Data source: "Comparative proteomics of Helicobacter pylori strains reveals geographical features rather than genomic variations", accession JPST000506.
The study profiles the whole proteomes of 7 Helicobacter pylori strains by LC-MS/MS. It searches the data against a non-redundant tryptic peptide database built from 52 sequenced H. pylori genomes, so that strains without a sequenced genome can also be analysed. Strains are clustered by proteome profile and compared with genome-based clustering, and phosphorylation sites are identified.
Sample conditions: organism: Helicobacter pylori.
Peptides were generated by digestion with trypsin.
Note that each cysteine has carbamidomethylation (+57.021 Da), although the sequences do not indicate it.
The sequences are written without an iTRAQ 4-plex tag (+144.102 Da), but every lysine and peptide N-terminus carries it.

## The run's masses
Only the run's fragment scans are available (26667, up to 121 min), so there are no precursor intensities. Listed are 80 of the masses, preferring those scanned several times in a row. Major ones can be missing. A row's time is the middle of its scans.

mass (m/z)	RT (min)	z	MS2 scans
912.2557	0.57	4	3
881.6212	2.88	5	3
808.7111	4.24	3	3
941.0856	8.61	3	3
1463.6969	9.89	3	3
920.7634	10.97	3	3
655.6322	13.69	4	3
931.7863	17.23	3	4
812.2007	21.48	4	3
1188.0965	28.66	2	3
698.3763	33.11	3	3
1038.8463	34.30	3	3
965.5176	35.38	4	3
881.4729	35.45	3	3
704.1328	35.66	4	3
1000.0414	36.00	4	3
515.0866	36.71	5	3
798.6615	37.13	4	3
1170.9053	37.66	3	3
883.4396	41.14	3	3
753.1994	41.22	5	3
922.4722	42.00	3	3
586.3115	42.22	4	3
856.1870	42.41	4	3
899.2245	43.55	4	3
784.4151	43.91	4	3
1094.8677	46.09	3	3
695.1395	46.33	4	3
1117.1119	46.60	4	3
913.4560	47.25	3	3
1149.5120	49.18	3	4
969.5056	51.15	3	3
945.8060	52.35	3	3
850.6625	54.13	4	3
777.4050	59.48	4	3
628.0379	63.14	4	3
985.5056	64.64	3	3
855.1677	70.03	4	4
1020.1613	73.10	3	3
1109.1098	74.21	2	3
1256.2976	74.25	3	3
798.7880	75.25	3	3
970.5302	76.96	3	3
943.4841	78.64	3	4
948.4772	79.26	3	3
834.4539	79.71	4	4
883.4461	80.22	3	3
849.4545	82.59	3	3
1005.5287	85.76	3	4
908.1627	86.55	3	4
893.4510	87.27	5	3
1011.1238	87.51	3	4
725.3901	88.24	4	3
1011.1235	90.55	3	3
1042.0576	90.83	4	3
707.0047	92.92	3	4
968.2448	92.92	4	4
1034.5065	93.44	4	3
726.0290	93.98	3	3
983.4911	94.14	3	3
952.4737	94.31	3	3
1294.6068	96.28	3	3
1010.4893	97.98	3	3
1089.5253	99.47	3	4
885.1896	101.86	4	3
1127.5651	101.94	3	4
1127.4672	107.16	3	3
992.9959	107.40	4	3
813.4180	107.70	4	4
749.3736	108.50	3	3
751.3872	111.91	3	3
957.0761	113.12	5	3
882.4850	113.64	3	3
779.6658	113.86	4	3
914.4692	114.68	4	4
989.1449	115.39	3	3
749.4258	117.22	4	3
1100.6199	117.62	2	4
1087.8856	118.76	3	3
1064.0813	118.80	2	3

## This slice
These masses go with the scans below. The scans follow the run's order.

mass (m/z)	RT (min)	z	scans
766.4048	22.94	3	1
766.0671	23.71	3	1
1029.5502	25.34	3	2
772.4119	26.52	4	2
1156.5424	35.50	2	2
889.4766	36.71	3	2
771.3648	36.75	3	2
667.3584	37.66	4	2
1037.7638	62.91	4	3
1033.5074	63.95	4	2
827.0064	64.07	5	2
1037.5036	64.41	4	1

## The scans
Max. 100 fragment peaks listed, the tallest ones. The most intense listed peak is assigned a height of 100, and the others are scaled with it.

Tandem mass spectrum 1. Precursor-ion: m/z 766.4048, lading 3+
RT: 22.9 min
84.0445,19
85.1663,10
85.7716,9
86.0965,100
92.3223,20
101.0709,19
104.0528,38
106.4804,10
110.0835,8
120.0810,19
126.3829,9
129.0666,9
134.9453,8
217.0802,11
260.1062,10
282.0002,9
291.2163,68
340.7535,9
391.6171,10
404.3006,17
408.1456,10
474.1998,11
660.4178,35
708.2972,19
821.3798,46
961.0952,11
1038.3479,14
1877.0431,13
Best hit: MTDSELMQLSEQVGQALK selected as M+1 (good, 90%)
Fragment annotation: 291.2163 is y(1) +K; 404.3006 is y(2) +L; 660.4178 is y(5) +GQA; 708.2972 is b(5); 821.3798 is b(6) +L; 217.0802 is internal TD; 260.1062 is internal MQ; 84.0445 is Imm-E-H2O; 86.0965 is Imm-L/I; 101.0709 is Imm-Q; 104.0528 is Imm-M

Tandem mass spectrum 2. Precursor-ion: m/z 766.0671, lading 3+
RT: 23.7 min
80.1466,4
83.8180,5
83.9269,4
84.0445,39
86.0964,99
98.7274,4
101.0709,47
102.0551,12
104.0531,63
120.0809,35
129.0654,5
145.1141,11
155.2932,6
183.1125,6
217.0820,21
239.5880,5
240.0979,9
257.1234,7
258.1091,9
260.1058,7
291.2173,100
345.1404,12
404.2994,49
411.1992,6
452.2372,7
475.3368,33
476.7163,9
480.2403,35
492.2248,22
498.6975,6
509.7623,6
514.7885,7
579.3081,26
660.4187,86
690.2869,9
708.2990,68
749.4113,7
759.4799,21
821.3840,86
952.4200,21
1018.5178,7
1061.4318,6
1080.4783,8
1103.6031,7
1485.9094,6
Best hit: MTDSELMQLSEQVGQALK (firm, 99%)
Fragment annotation: 291.2173 is y(1) +K; 404.2994 is y(2) +L; 475.3368 is y(3) +A; 660.4187 is y(5) +GQ; 759.4799 is y(6) +V; 1103.6031 is y(9) +SEQ; 492.2248 is b(3) +MTD; 708.2990 is b(5) +SE; 821.3840 is b(6) +L; 952.4200 is b(7) +M; 1080.4783 is b(8) +Q; 690.2869 is b(5)-H2O; 217.0820 is internal TD; 240.0979 is internal EQ-H2O; 257.1234 is internal GQA; 258.1091 is internal EQ; 260.1058 is internal MQ; 345.1404 is internal SEQ; 84.0445 is Imm-E-H2O; 86.0964 is Imm-L/I; 101.0709 is Imm-Q; 102.0551 is Imm-E; 104.0531 is Imm-M
Probable co-eluting peptide: GFMVLGFPCNQFLEQEPGSDEEIK/4 at m/z 765.63, with 480.2403 is b(3); 579.3081 is b(4); 749.4113 is b(6); 1018.5178 is y(8)

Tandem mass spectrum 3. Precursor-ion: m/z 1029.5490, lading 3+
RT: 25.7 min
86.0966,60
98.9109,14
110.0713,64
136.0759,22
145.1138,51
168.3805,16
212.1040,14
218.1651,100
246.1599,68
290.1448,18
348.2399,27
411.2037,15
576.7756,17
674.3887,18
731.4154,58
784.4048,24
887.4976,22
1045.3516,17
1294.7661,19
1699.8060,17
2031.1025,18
Best hit: TPNQAQYIANILDHDITFGVGPAGTGK (tentative, 60%)
Fragment annotation: 348.2399 is y(2) +GK; 674.3887 is y(6); 731.4154 is y(7) +G; 887.4976 is y(9) +GV; 246.1599 is b(1) +T; 784.4048 is b(6); 218.1651 is a(1); 212.1040 is internal PN; 86.0966 is Imm-L/I; 110.0713 is Imm-H; 136.0759 is Imm-Y

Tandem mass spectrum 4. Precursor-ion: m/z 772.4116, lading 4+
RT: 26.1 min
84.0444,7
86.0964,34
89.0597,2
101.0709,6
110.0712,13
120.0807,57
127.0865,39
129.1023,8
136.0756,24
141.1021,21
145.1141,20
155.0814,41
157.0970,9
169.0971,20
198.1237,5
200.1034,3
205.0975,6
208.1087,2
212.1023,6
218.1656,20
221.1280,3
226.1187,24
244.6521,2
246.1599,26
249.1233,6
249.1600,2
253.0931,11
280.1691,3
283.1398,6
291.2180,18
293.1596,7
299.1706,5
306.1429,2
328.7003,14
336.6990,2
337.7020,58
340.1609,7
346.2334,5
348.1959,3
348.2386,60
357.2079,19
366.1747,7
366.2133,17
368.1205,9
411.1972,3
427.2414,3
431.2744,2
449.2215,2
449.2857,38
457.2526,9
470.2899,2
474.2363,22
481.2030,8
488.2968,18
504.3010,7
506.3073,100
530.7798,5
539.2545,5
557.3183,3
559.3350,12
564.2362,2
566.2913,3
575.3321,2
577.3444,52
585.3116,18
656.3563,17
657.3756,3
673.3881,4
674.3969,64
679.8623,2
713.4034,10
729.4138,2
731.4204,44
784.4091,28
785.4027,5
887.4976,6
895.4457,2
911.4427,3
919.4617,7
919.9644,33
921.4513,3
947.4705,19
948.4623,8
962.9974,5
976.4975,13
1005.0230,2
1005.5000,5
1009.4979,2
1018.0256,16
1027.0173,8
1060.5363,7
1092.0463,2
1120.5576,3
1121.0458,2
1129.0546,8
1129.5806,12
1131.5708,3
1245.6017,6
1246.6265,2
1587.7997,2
Best hit: TPNQAQYIANILDHDITFGVGPAGTGK (firm, 99%)
Fragment annotation: 291.2180 is y(1) +K; 348.2386 is y(2) +G; 449.2857 is y(3) +T; 506.3073 is y(4) +G; 577.3444 is y(5) +A; 674.3969 is y(6) +P; 337.7020 is y(6)++; 731.4204 is y(7) +G; 366.2133 is y(7)++; 887.4976 is y(9) +GV; 246.1599 is b(1) +T; 457.2526 is b(3) +PN; 585.3116 is b(4) +Q; 656.3563 is b(5) +A; 784.4091 is b(6) +Q; 947.4705 is b(7) +Y; 919.9644 is b(15)++; 976.4975 is b(16)++ +I; 1027.0173 is b(17)++ +T; 431.2744 is y(3)-H2O; 488.2968 is y(4)-H2O; 244.6521 is y(4)-H2O++; 559.3350 is y(5)-H2O; 280.1691 is y(5)-H2O++; 657.3756 is y(6)-NH3; 328.7003 is y(6)-H2O++; 713.4034 is y(7)-H2O; 357.2079 is y(7)-H2O++; 1005.0230 is y(19)-H2O++; 911.4427 is b(15)-NH3++; 1018.0256 is b(17)-H2O++; 1092.0463 is b(18)-NH3++; 1120.5576 is b(19)-NH3++; 1246.6265 is b(22)-H2O++; 218.1656 is a(1); 557.3183 is a(4); 127.0865 is internal GP-CO; 129.1023 is internal GV-CO; 141.1021 is internal PA-CO; 155.0814 is internal GP; 157.0970 is internal GV; 169.0971 is internal PA; 200.1034 is internal QA; 205.0975 is internal FG; 212.1023 is internal PN; 221.1280 is internal TF-CO; 226.1187 is internal GPA; 249.1233 is internal TF; 253.0931 is internal DH; 283.1398 is internal GPAG; 299.1706 is internal IAN; 306.1429 is internal TFG; 340.1609 is internal PNQ; 368.1205 is internal DHD; 411.1972 is internal PNQA; 481.2030 is internal LDHD; 539.2545 is internal PNQAQ; 84.0444 is Imm-Q-NH3; 86.0964 is Imm-L/I; 101.0709 is Imm-Q; 110.0712 is Imm-H; 120.0807 is Imm-F; 136.0756 is Imm-Y

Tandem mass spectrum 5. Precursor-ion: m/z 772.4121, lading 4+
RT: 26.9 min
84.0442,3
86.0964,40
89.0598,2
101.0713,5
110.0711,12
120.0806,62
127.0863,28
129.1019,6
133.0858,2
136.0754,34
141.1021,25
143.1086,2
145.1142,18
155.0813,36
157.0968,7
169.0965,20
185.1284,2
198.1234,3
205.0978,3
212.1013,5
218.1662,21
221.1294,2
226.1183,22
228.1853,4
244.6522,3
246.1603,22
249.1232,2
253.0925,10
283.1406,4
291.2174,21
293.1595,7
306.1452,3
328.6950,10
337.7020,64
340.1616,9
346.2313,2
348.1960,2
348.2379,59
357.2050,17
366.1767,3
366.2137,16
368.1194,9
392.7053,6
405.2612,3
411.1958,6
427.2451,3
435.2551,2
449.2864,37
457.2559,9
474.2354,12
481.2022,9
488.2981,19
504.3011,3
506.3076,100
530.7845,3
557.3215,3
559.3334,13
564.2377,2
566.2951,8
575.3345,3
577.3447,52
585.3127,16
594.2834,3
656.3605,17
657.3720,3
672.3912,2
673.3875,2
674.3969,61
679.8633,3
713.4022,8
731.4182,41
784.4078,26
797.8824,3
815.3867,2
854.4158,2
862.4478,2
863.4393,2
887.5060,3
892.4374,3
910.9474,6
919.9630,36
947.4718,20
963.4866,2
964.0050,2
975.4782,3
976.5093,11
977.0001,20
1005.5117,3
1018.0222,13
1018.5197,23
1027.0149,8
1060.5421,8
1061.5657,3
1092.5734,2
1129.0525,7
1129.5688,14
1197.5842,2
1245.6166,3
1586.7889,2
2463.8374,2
Same precursor as scan 4. Shared peaks include scan 4's y(3), y(4), y(5), y(6), y(6)++, y(7), y(7)++ and y(9).
Best hit: TPNQAQYIANILDHDITFGVGPAGTGK (firm, 99%)
Fragment annotation: 291.2174 is y(1) +K; 348.2379 is y(2) +G; 449.2864 is y(3) +T; 506.3076 is y(4) +G; 577.3447 is y(5) +A; 674.3969 is y(6) +P; 337.7020 is y(6)++; 731.4182 is y(7) +G; 366.2137 is y(7)++; 887.5060 is y(9) +GV; 246.1603 is b(1) +T; 457.2559 is b(3) +PN; 585.3127 is b(4) +Q; 656.3605 is b(5) +A; 784.4078 is b(6) +Q; 947.4718 is b(7) +Y; 1060.5421 is b(8) +I; 862.4478 is b(14)++; 919.9630 is b(15)++ +D; 976.5093 is b(16)++ +I; 1027.0149 is b(17)++ +T; 488.2981 is y(4)-H2O; 244.6522 is y(4)-H2O++; 559.3334 is y(5)-H2O; 657.3720 is y(6)-NH3; 328.6950 is y(6)-H2O++; 713.4022 is y(7)-H2O; 357.2050 is y(7)-H2O++; 435.2551 is y(9)-H2O++; 1005.5117 is y(19)-NH3++; 1061.5657 is y(20)-H2O++; 910.9474 is b(15)-H2O++; 1018.0222 is b(17)-H2O++; 1018.5197 is b(17)-NH3++; 218.1662 is a(1); 557.3215 is a(4); 127.0863 is internal GP-CO; 129.1019 is internal GV-CO; 141.1021 is internal PA-CO; 155.0813 is internal GP; 157.0968 is internal GV; 169.0965 is internal PA; 185.1284 is internal IA; 205.0978 is internal FG; 212.1013 is internal PN; 221.1294 is internal TF-CO; 226.1183 is internal GPA; 249.1232 is internal TF; 253.0925 is internal DH; 283.1406 is internal GPAG; 306.1452 is internal TFG; 340.1616 is internal PNQ; 366.1767 is internal LDH; 368.1194 is internal DHD; 481.2022 is internal LDHD; 84.0442 is Imm-Q-NH3; 86.0964 is Imm-L/I; 101.0713 is Imm-Q; 110.0711 is Imm-H; 120.0806 is Imm-F; 136.0754 is Imm-Y

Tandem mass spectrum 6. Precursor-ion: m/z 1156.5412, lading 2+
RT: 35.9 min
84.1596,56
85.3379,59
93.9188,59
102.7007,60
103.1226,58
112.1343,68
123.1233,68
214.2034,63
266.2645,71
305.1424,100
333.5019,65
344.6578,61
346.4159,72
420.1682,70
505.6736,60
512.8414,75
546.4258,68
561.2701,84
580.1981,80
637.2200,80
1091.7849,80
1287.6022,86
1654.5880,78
Best hit: CDCGFQLEAALTQIAEEGR (good, 90%)
Fragment annotation: 561.2701 is y(5); 305.1424 is b(1) +C; 420.1682 is b(2) +D; 580.1981 is b(3) +C; 637.2200 is b(4) +G

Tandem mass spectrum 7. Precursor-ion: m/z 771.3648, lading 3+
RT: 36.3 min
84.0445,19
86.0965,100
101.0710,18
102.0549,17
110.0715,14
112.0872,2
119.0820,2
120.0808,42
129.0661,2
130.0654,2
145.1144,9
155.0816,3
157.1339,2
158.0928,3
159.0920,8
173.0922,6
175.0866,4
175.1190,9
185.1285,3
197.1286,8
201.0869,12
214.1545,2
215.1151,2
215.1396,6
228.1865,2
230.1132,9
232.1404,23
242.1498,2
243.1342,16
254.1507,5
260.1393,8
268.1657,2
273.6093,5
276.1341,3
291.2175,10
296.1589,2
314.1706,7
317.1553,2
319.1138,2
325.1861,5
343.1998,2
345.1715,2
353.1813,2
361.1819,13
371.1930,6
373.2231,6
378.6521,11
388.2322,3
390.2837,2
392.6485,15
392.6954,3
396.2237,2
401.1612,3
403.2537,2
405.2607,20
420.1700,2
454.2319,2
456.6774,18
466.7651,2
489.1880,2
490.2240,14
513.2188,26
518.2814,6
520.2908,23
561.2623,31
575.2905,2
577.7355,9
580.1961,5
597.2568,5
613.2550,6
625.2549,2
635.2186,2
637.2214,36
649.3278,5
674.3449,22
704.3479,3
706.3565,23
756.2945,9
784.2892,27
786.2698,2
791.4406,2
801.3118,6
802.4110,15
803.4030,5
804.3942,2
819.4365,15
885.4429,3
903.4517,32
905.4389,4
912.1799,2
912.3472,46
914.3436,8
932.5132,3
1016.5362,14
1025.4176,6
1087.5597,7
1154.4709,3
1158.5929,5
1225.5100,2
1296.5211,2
The same neutral mass as scan 6, at another charge and at about the same time. The peaks in common include that scan's b(2), b(3), b(4) and y(5).
Best hit: CDCGFQLEAALTQIAEEGR (firm, 99%)
Fragment annotation: 175.1190 is y(1) +R; 232.1404 is y(2) +G; 361.1819 is y(3) +E; 490.2240 is y(4) +E; 561.2623 is y(5) +A; 674.3449 is y(6) +I; 802.4110 is y(7) +Q; 903.4517 is y(8) +T; 1016.5362 is y(9) +L; 1087.5597 is y(10) +A; 420.1700 is b(2) +CD; 580.1961 is b(3) +C; 637.2214 is b(4) +G; 784.2892 is b(5) +F; 912.3472 is b(6) +Q; 1025.4176 is b(7) +L; 1154.4709 is b(8) +E; 1225.5100 is b(9) +A; 158.0928 is y(1)-NH3; 215.1151 is y(2)-NH3; 392.6954 is y(7)-H2O++; 885.4429 is y(8)-H2O; 756.2945 is a(5); 157.1339 is internal AL-CO; 173.0922 is internal EA-CO; 185.1285 is internal AL; 197.1286 is internal LT-H2O; 201.0869 is internal EA; 214.1545 is internal QL-CO; 215.1396 is internal LT; 230.1132 is internal TQ; 242.1498 is internal QL; 243.1342 is internal LE; 276.1341 is internal FQ; 296.1589 is internal LEA-H2O; 314.1706 is internal LEA; 325.1861 is internal LTQ-H2O; 343.1998 is internal LTQ; 353.1813 is internal QLE-H2O; 371.1930 is internal QLE; 84.0445 is Imm-E-H2O; 86.0965 is Imm-L/I; 101.0710 is Imm-Q; 102.0549 is Imm-E; 112.0872 is Imm-R-NH3; 120.0808 is Imm-F

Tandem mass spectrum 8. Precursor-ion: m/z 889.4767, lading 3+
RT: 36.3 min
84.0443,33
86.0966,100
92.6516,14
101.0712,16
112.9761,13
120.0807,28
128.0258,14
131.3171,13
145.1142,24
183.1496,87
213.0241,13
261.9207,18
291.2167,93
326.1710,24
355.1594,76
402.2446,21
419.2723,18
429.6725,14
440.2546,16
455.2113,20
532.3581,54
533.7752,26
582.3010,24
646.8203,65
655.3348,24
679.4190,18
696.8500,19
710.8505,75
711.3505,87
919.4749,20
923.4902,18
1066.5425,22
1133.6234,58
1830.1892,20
Best hit: INDRFEFPEQLPLDEFLQK (firm, 99%)
Fragment annotation: 291.2167 is y(1) +K; 419.2723 is y(2) +Q; 532.3581 is y(3) +L; 679.4190 is y(4) +F; 923.4902 is y(6) +DE; 1133.6234 is y(8) +PL; 919.4749 is b(6); 1066.5425 is b(7) +F; 533.7752 is b(7)++; 582.3010 is b(8)++ +P; 646.8203 is b(9)++ +E; 710.8505 is b(10)++ +Q; 402.2446 is y(2)-NH3; 326.1710 is internal PLD; 355.1594 is internal PEQ; 455.2113 is internal PLDE; 84.0443 is Imm-E-H2O; 86.0966 is Imm-L/I; 101.0712 is Imm-Q; 120.0807 is Imm-F; 711.3505 is b(10)++ isotope

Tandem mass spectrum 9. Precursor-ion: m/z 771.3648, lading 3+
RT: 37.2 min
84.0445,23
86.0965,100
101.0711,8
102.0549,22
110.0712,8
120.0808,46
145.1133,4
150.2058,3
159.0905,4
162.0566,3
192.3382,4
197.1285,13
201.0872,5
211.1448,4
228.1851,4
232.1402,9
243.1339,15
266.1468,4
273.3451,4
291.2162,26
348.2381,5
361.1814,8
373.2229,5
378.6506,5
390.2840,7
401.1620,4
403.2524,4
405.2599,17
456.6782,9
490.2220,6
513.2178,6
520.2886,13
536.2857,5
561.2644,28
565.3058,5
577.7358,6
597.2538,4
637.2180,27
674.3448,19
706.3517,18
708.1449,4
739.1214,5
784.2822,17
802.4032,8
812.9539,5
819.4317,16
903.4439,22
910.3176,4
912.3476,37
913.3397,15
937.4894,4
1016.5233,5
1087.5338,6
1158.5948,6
Same precursor as scan 7. Shared peaks include scan 7's y(2), y(3), y(4), y(5), y(6), y(7), y(8) and y(9).
Best hit: CDCGFQLEAALTQIAEEGR (firm, 99%)
Fragment annotation: 232.1402 is y(2) +GR; 361.1814 is y(3) +E; 490.2220 is y(4) +E; 561.2644 is y(5) +A; 674.3448 is y(6) +I; 802.4032 is y(7) +Q; 903.4439 is y(8) +T; 1016.5233 is y(9) +L; 1158.5948 is y(11) +AA; 637.2180 is b(4); 784.2822 is b(5) +F; 912.3476 is b(6) +Q; 201.0872 is internal EA; 243.1339 is internal LE; 84.0445 is Imm-E-H2O; 86.0965 is Imm-L/I; 101.0711 is Imm-Q; 102.0549 is Imm-E; 120.0808 is Imm-F

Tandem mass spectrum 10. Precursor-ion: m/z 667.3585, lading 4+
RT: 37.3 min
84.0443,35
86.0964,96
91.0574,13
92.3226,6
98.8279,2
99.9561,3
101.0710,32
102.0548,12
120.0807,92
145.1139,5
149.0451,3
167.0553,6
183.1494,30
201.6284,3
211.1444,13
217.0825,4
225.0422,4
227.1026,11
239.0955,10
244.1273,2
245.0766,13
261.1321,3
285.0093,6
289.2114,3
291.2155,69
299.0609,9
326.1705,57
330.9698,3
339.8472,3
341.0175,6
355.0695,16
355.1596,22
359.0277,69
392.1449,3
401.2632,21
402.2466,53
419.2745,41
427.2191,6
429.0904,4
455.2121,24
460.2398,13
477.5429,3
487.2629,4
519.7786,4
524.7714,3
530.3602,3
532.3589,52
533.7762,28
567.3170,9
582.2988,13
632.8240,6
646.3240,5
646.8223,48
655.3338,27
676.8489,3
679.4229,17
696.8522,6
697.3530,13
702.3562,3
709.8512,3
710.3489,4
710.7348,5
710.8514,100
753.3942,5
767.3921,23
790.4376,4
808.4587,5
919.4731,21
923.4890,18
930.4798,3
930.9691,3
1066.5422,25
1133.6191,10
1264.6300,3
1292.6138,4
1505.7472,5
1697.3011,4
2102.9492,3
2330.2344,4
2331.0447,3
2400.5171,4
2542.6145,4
Same neutral mass as scan 8, at another charge. Recurring here: scan 8's b(9)++, b(10)++, y(1), y(2), y(3), y(4), y(6) and y(8).
Best hit: INDRFEFPEQLPLDEFLQK (firm, 99%)
Fragment annotation: 291.2155 is y(1) +K; 419.2745 is y(2) +Q; 532.3589 is y(3) +L; 679.4229 is y(4) +F; 808.4587 is y(5) +E; 923.4890 is y(6) +D; 1133.6191 is y(8) +PL; 567.3170 is y(8)++; 487.2629 is b(3) +IND; 790.4376 is b(5) +RF; 919.4731 is b(6) +E; 460.2398 is b(6)++; 1066.5422 is b(7) +F; 533.7762 is b(7)++; 582.2988 is b(8)++ +P; 1292.6138 is b(9) +E; 646.8223 is b(9)++; 710.8514 is b(10)++ +Q; 767.3921 is b(11)++ +L; 401.2632 is y(2)-H2O; 402.2466 is y(2)-NH3; 201.6284 is y(2)-NH3++; 930.4798 is y(14)-NH3++; 524.7714 is b(7)-H2O++; 183.1494 is internal LP-CO; 211.1444 is internal LP; 217.0825 is internal DE-CO; 227.1026 is internal PE; 245.0766 is internal DE; 326.1705 is internal PLD; 355.1596 is internal PEQ; 392.1449 is internal DEF; 455.2121 is internal PLDE; 84.0443 is Imm-E-H2O; 86.0964 is Imm-L/I; 101.0710 is Imm-Q; 102.0548 is Imm-E; 120.0807 is Imm-F

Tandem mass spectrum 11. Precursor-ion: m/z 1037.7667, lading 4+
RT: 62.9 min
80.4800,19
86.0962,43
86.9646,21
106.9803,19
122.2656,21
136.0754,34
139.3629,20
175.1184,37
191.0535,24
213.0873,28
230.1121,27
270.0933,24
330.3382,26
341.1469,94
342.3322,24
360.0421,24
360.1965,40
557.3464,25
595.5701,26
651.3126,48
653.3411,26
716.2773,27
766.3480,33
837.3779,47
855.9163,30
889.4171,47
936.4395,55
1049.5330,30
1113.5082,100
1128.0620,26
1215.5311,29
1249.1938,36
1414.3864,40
Best hit: IVAEAACAEGETIHNM[+15.9949]PGGATPDQVYAALLVADQYGQR selected as M+1 (tentative, 45%); IVAEAACAEGETIHNMP[+15.9949]GGATPDQVYAALLVADQYGQR selected as M+1 (speculative, 10%)
These differ only in where the modification sits.
Fragment annotation under the best match: 175.1184 is y(1) +R; 360.1965 is y(3) +GQ; 651.3126 is y(5) +QY; 766.3480 is y(6) +D; 837.3779 is y(7) +A; 936.4395 is y(8) +V; 1049.5330 is y(9) +L; 557.3464 is b(4); 855.9163 is b(15)++; 230.1121 is internal GAT; 341.1469 is internal PDQ; 86.0962 is Imm-L/I; 136.0754 is Imm-Y

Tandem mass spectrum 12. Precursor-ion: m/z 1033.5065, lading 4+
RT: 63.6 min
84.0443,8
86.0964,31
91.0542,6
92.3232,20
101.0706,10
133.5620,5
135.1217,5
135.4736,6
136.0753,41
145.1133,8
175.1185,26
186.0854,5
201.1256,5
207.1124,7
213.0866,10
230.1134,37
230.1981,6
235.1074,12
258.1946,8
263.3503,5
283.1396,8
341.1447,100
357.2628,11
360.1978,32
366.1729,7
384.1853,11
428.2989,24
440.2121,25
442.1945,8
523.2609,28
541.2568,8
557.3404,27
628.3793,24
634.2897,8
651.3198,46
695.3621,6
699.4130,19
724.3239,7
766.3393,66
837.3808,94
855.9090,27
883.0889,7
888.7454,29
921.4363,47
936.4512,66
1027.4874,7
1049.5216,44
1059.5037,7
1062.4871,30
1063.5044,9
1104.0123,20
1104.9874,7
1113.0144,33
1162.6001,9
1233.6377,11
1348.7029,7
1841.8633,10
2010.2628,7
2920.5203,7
Best hit: IVAEAACAEGETIHNMPGGATPDQVYAALLVADQYGQR (firm, 99%)
Fragment annotation: 175.1185 is y(1) +R; 360.1978 is y(3) +GQ; 523.2609 is y(4) +Y; 651.3198 is y(5) +Q; 766.3393 is y(6) +D; 837.3808 is y(7) +A; 936.4512 is y(8) +V; 1049.5216 is y(9) +L; 1162.6001 is y(10) +L; 1233.6377 is y(11) +A; 258.1946 is b(1) +I; 357.2628 is b(2) +V; 428.2989 is b(3) +A; 557.3404 is b(4) +E; 628.3793 is b(5) +A; 699.4130 is b(6) +A; 855.9090 is b(15)++; 1841.8633 is b(16) +M; 921.4363 is b(16)++; 1062.4871 is b(20)++; 1113.0144 is b(21)++ +T; 634.2897 is y(5)-NH3; 1104.0123 is b(21)-H2O++; 230.1981 is a(1); 186.0854 is internal GQ; 207.1124 is internal YA-CO; 213.0866 is internal PD; 230.1134 is internal GAT; 235.1074 is internal YA; 283.1396 is internal PGGA; 341.1447 is internal PDQ; 384.1853 is internal PGGAT; 440.2121 is internal PDQV; 442.1945 is internal TPDQ; 84.0443 is Imm-E-H2O; 86.0964 is Imm-L/I; 101.0706 is Imm-Q; 136.0753 is Imm-Y

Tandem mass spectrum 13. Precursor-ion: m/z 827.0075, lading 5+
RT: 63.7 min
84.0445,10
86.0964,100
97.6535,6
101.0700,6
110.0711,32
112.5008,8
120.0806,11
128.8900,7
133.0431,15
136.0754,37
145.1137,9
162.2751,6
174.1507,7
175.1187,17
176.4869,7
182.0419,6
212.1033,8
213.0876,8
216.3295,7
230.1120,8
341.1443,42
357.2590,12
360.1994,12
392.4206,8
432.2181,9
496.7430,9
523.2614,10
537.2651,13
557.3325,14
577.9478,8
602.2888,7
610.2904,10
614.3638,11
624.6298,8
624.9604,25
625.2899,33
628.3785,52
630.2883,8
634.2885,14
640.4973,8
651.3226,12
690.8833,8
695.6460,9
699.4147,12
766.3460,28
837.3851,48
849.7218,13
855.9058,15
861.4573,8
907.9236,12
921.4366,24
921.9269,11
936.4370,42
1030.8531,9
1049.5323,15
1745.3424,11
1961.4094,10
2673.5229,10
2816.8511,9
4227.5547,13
Same neutral mass as scan 12, in a different charge state and at about the same time. Recurring here: that scan's y(1), y(3), y(4), y(5), y(6), y(7), y(8) and y(9).
Best hit: IVAEAACAEGETIHNMPGGATPDQVYAALLVADQYGQR (good, 90%)
Fragment annotation: 175.1187 is y(1) +R; 360.1994 is y(3) +GQ; 523.2614 is y(4) +Y; 651.3226 is y(5) +Q; 766.3460 is y(6) +D; 837.3851 is y(7) +A; 936.4370 is y(8) +V; 1049.5323 is y(9) +L; 357.2590 is b(2) +IV; 557.3325 is b(4) +AE; 628.3785 is b(5) +A; 699.4147 is b(6) +A; 855.9058 is b(15)++; 921.4366 is b(16)++ +M; 634.2885 is y(5)-NH3; 212.1033 is internal PGG; 213.0876 is internal PD; 230.1120 is internal GAT; 341.1443 is internal PDQ; 84.0445 is Imm-E-H2O; 86.0964 is Imm-L/I; 101.0700 is Imm-Q; 110.0711 is Imm-H; 133.0431 is Imm-C(cam); 136.0754 is Imm-Y

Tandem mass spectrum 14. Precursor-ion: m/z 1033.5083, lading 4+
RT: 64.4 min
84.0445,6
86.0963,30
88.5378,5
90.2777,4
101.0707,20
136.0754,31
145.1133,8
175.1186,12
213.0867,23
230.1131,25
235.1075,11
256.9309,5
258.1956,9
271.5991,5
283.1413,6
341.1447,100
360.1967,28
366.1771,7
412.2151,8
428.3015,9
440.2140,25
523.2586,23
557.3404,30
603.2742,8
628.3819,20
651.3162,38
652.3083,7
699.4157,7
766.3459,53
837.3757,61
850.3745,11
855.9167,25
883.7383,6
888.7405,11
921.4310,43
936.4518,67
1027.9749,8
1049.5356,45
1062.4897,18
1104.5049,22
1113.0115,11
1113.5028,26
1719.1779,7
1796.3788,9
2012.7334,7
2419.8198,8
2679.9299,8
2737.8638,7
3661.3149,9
Same neutral mass as scan 13, at another charge. Recurring here: scan 13's y(1), y(3), y(4), y(5), y(6), y(7), y(8) and y(9).
Best hit: IVAEAACAEGETIHNMPGGATPDQVYAALLVADQYGQR (good, 90%)
Fragment annotation: 175.1186 is y(1) +R; 360.1967 is y(3) +GQ; 523.2586 is y(4) +Y; 651.3162 is y(5) +Q; 766.3459 is y(6) +D; 837.3757 is y(7) +A; 936.4518 is y(8) +V; 1049.5356 is y(9) +L; 258.1956 is b(1) +I; 428.3015 is b(3) +VA; 557.3404 is b(4) +E; 628.3819 is b(5) +A; 699.4157 is b(6) +A; 855.9167 is b(15)++; 921.4310 is b(16)++ +M; 1062.4897 is b(20)++; 1113.0115 is b(21)++ +T; 1104.5049 is b(21)-NH3++; 1796.3788 is b(34)-NH3++; 213.0867 is internal PD; 230.1131 is internal GAT; 235.1075 is internal YA; 283.1413 is internal PGGA; 341.1447 is internal PDQ; 440.2140 is internal PDQV; 603.2742 is internal PDQVY; 84.0445 is Imm-E-H2O; 86.0963 is Imm-L/I; 101.0707 is Imm-Q; 136.0754 is Imm-Y

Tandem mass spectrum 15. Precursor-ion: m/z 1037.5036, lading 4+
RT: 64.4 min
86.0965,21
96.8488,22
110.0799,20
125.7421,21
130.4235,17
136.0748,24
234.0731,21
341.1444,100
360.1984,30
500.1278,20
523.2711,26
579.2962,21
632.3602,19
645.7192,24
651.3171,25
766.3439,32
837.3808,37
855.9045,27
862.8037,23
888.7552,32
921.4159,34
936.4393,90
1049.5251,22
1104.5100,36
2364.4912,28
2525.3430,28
Best hit: IVAEAACAEGETIHNM[+15.9949]PGGATPDQVYAALLVADQYGQR (speculative, 35%); IVAEAACAEGETIHNMP[+15.9949]GGATPDQVYAALLVADQYGQR (speculative, 20%)
These differ only in where the modification sits.
Fragment annotation under the best match: 360.1984 is y(3) +GQR; 523.2711 is y(4) +Y; 651.3171 is y(5) +Q; 766.3439 is y(6) +D; 837.3808 is y(7) +A; 936.4393 is y(8) +V; 1049.5251 is y(9) +L; 855.9045 is b(15)++; 341.1444 is internal PDQ; 86.0965 is Imm-L/I; 136.0748 is Imm-Y

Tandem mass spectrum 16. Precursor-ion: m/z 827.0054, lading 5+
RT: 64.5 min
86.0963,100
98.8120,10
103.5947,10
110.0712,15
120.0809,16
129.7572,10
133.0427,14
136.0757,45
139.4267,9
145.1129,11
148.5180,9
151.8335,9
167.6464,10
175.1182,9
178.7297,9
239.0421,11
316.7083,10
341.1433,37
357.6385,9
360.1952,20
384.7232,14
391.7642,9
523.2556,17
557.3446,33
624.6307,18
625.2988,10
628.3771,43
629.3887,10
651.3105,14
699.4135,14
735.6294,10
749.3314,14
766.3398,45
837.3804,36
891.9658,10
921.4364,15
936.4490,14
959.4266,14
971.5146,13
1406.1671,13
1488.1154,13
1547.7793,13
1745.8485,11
The same neutral mass as scan 12, at another charge. Shared peaks include that scan's b(16)++, y(1), y(3), y(4), y(5), y(6), y(7) and y(8).
Best hit: IVAEAACAEGETIHNMPGGATPDQVYAALLVADQYGQR (good, 90%)
Fragment annotation: 175.1182 is y(1) +R; 360.1952 is y(3) +GQ; 523.2556 is y(4) +Y; 651.3105 is y(5) +Q; 766.3398 is y(6) +D; 837.3804 is y(7) +A; 936.4490 is y(8) +V; 557.3446 is b(4); 628.3771 is b(5) +A; 699.4135 is b(6) +A; 921.4364 is b(16)++; 749.3314 is y(6)-NH3; 341.1433 is internal PDQ; 86.0963 is Imm-L/I; 110.0712 is Imm-H; 133.0427 is Imm-C(cam); 136.0757 is Imm-Y

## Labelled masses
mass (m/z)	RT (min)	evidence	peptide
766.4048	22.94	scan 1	MTDSELMQLSEQVGQALK selected as M+1
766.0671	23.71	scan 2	MTDSELMQLSEQVGQALK
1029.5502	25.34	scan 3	TPNQAQYIANILDHDITFGVGPAGTGK (uncertain)
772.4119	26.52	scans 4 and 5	TPNQAQYIANILDHDITFGVGPAGTGK
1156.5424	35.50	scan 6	CDCGFQLEAALTQIAEEGR
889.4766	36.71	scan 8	INDRFEFPEQLPLDEFLQK
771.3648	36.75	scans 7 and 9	CDCGFQLEAALTQIAEEGR
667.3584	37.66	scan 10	INDRFEFPEQLPLDEFLQK
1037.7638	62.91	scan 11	IVAEAACAEGETIHNM[+15.9949]PGGATPDQVYAALLVADQYGQR selected as M+1 (only a guess)
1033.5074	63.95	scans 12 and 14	IVAEAACAEGETIHNMPGGATPDQVYAALLVADQYGQR
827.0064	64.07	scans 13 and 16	IVAEAACAEGETIHNMPGGATPDQVYAALLVADQYGQR
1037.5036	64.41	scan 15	IVAEAACAEGETIHNM[+15.9949]PGGATPDQVYAALLVADQYGQR (only a guess)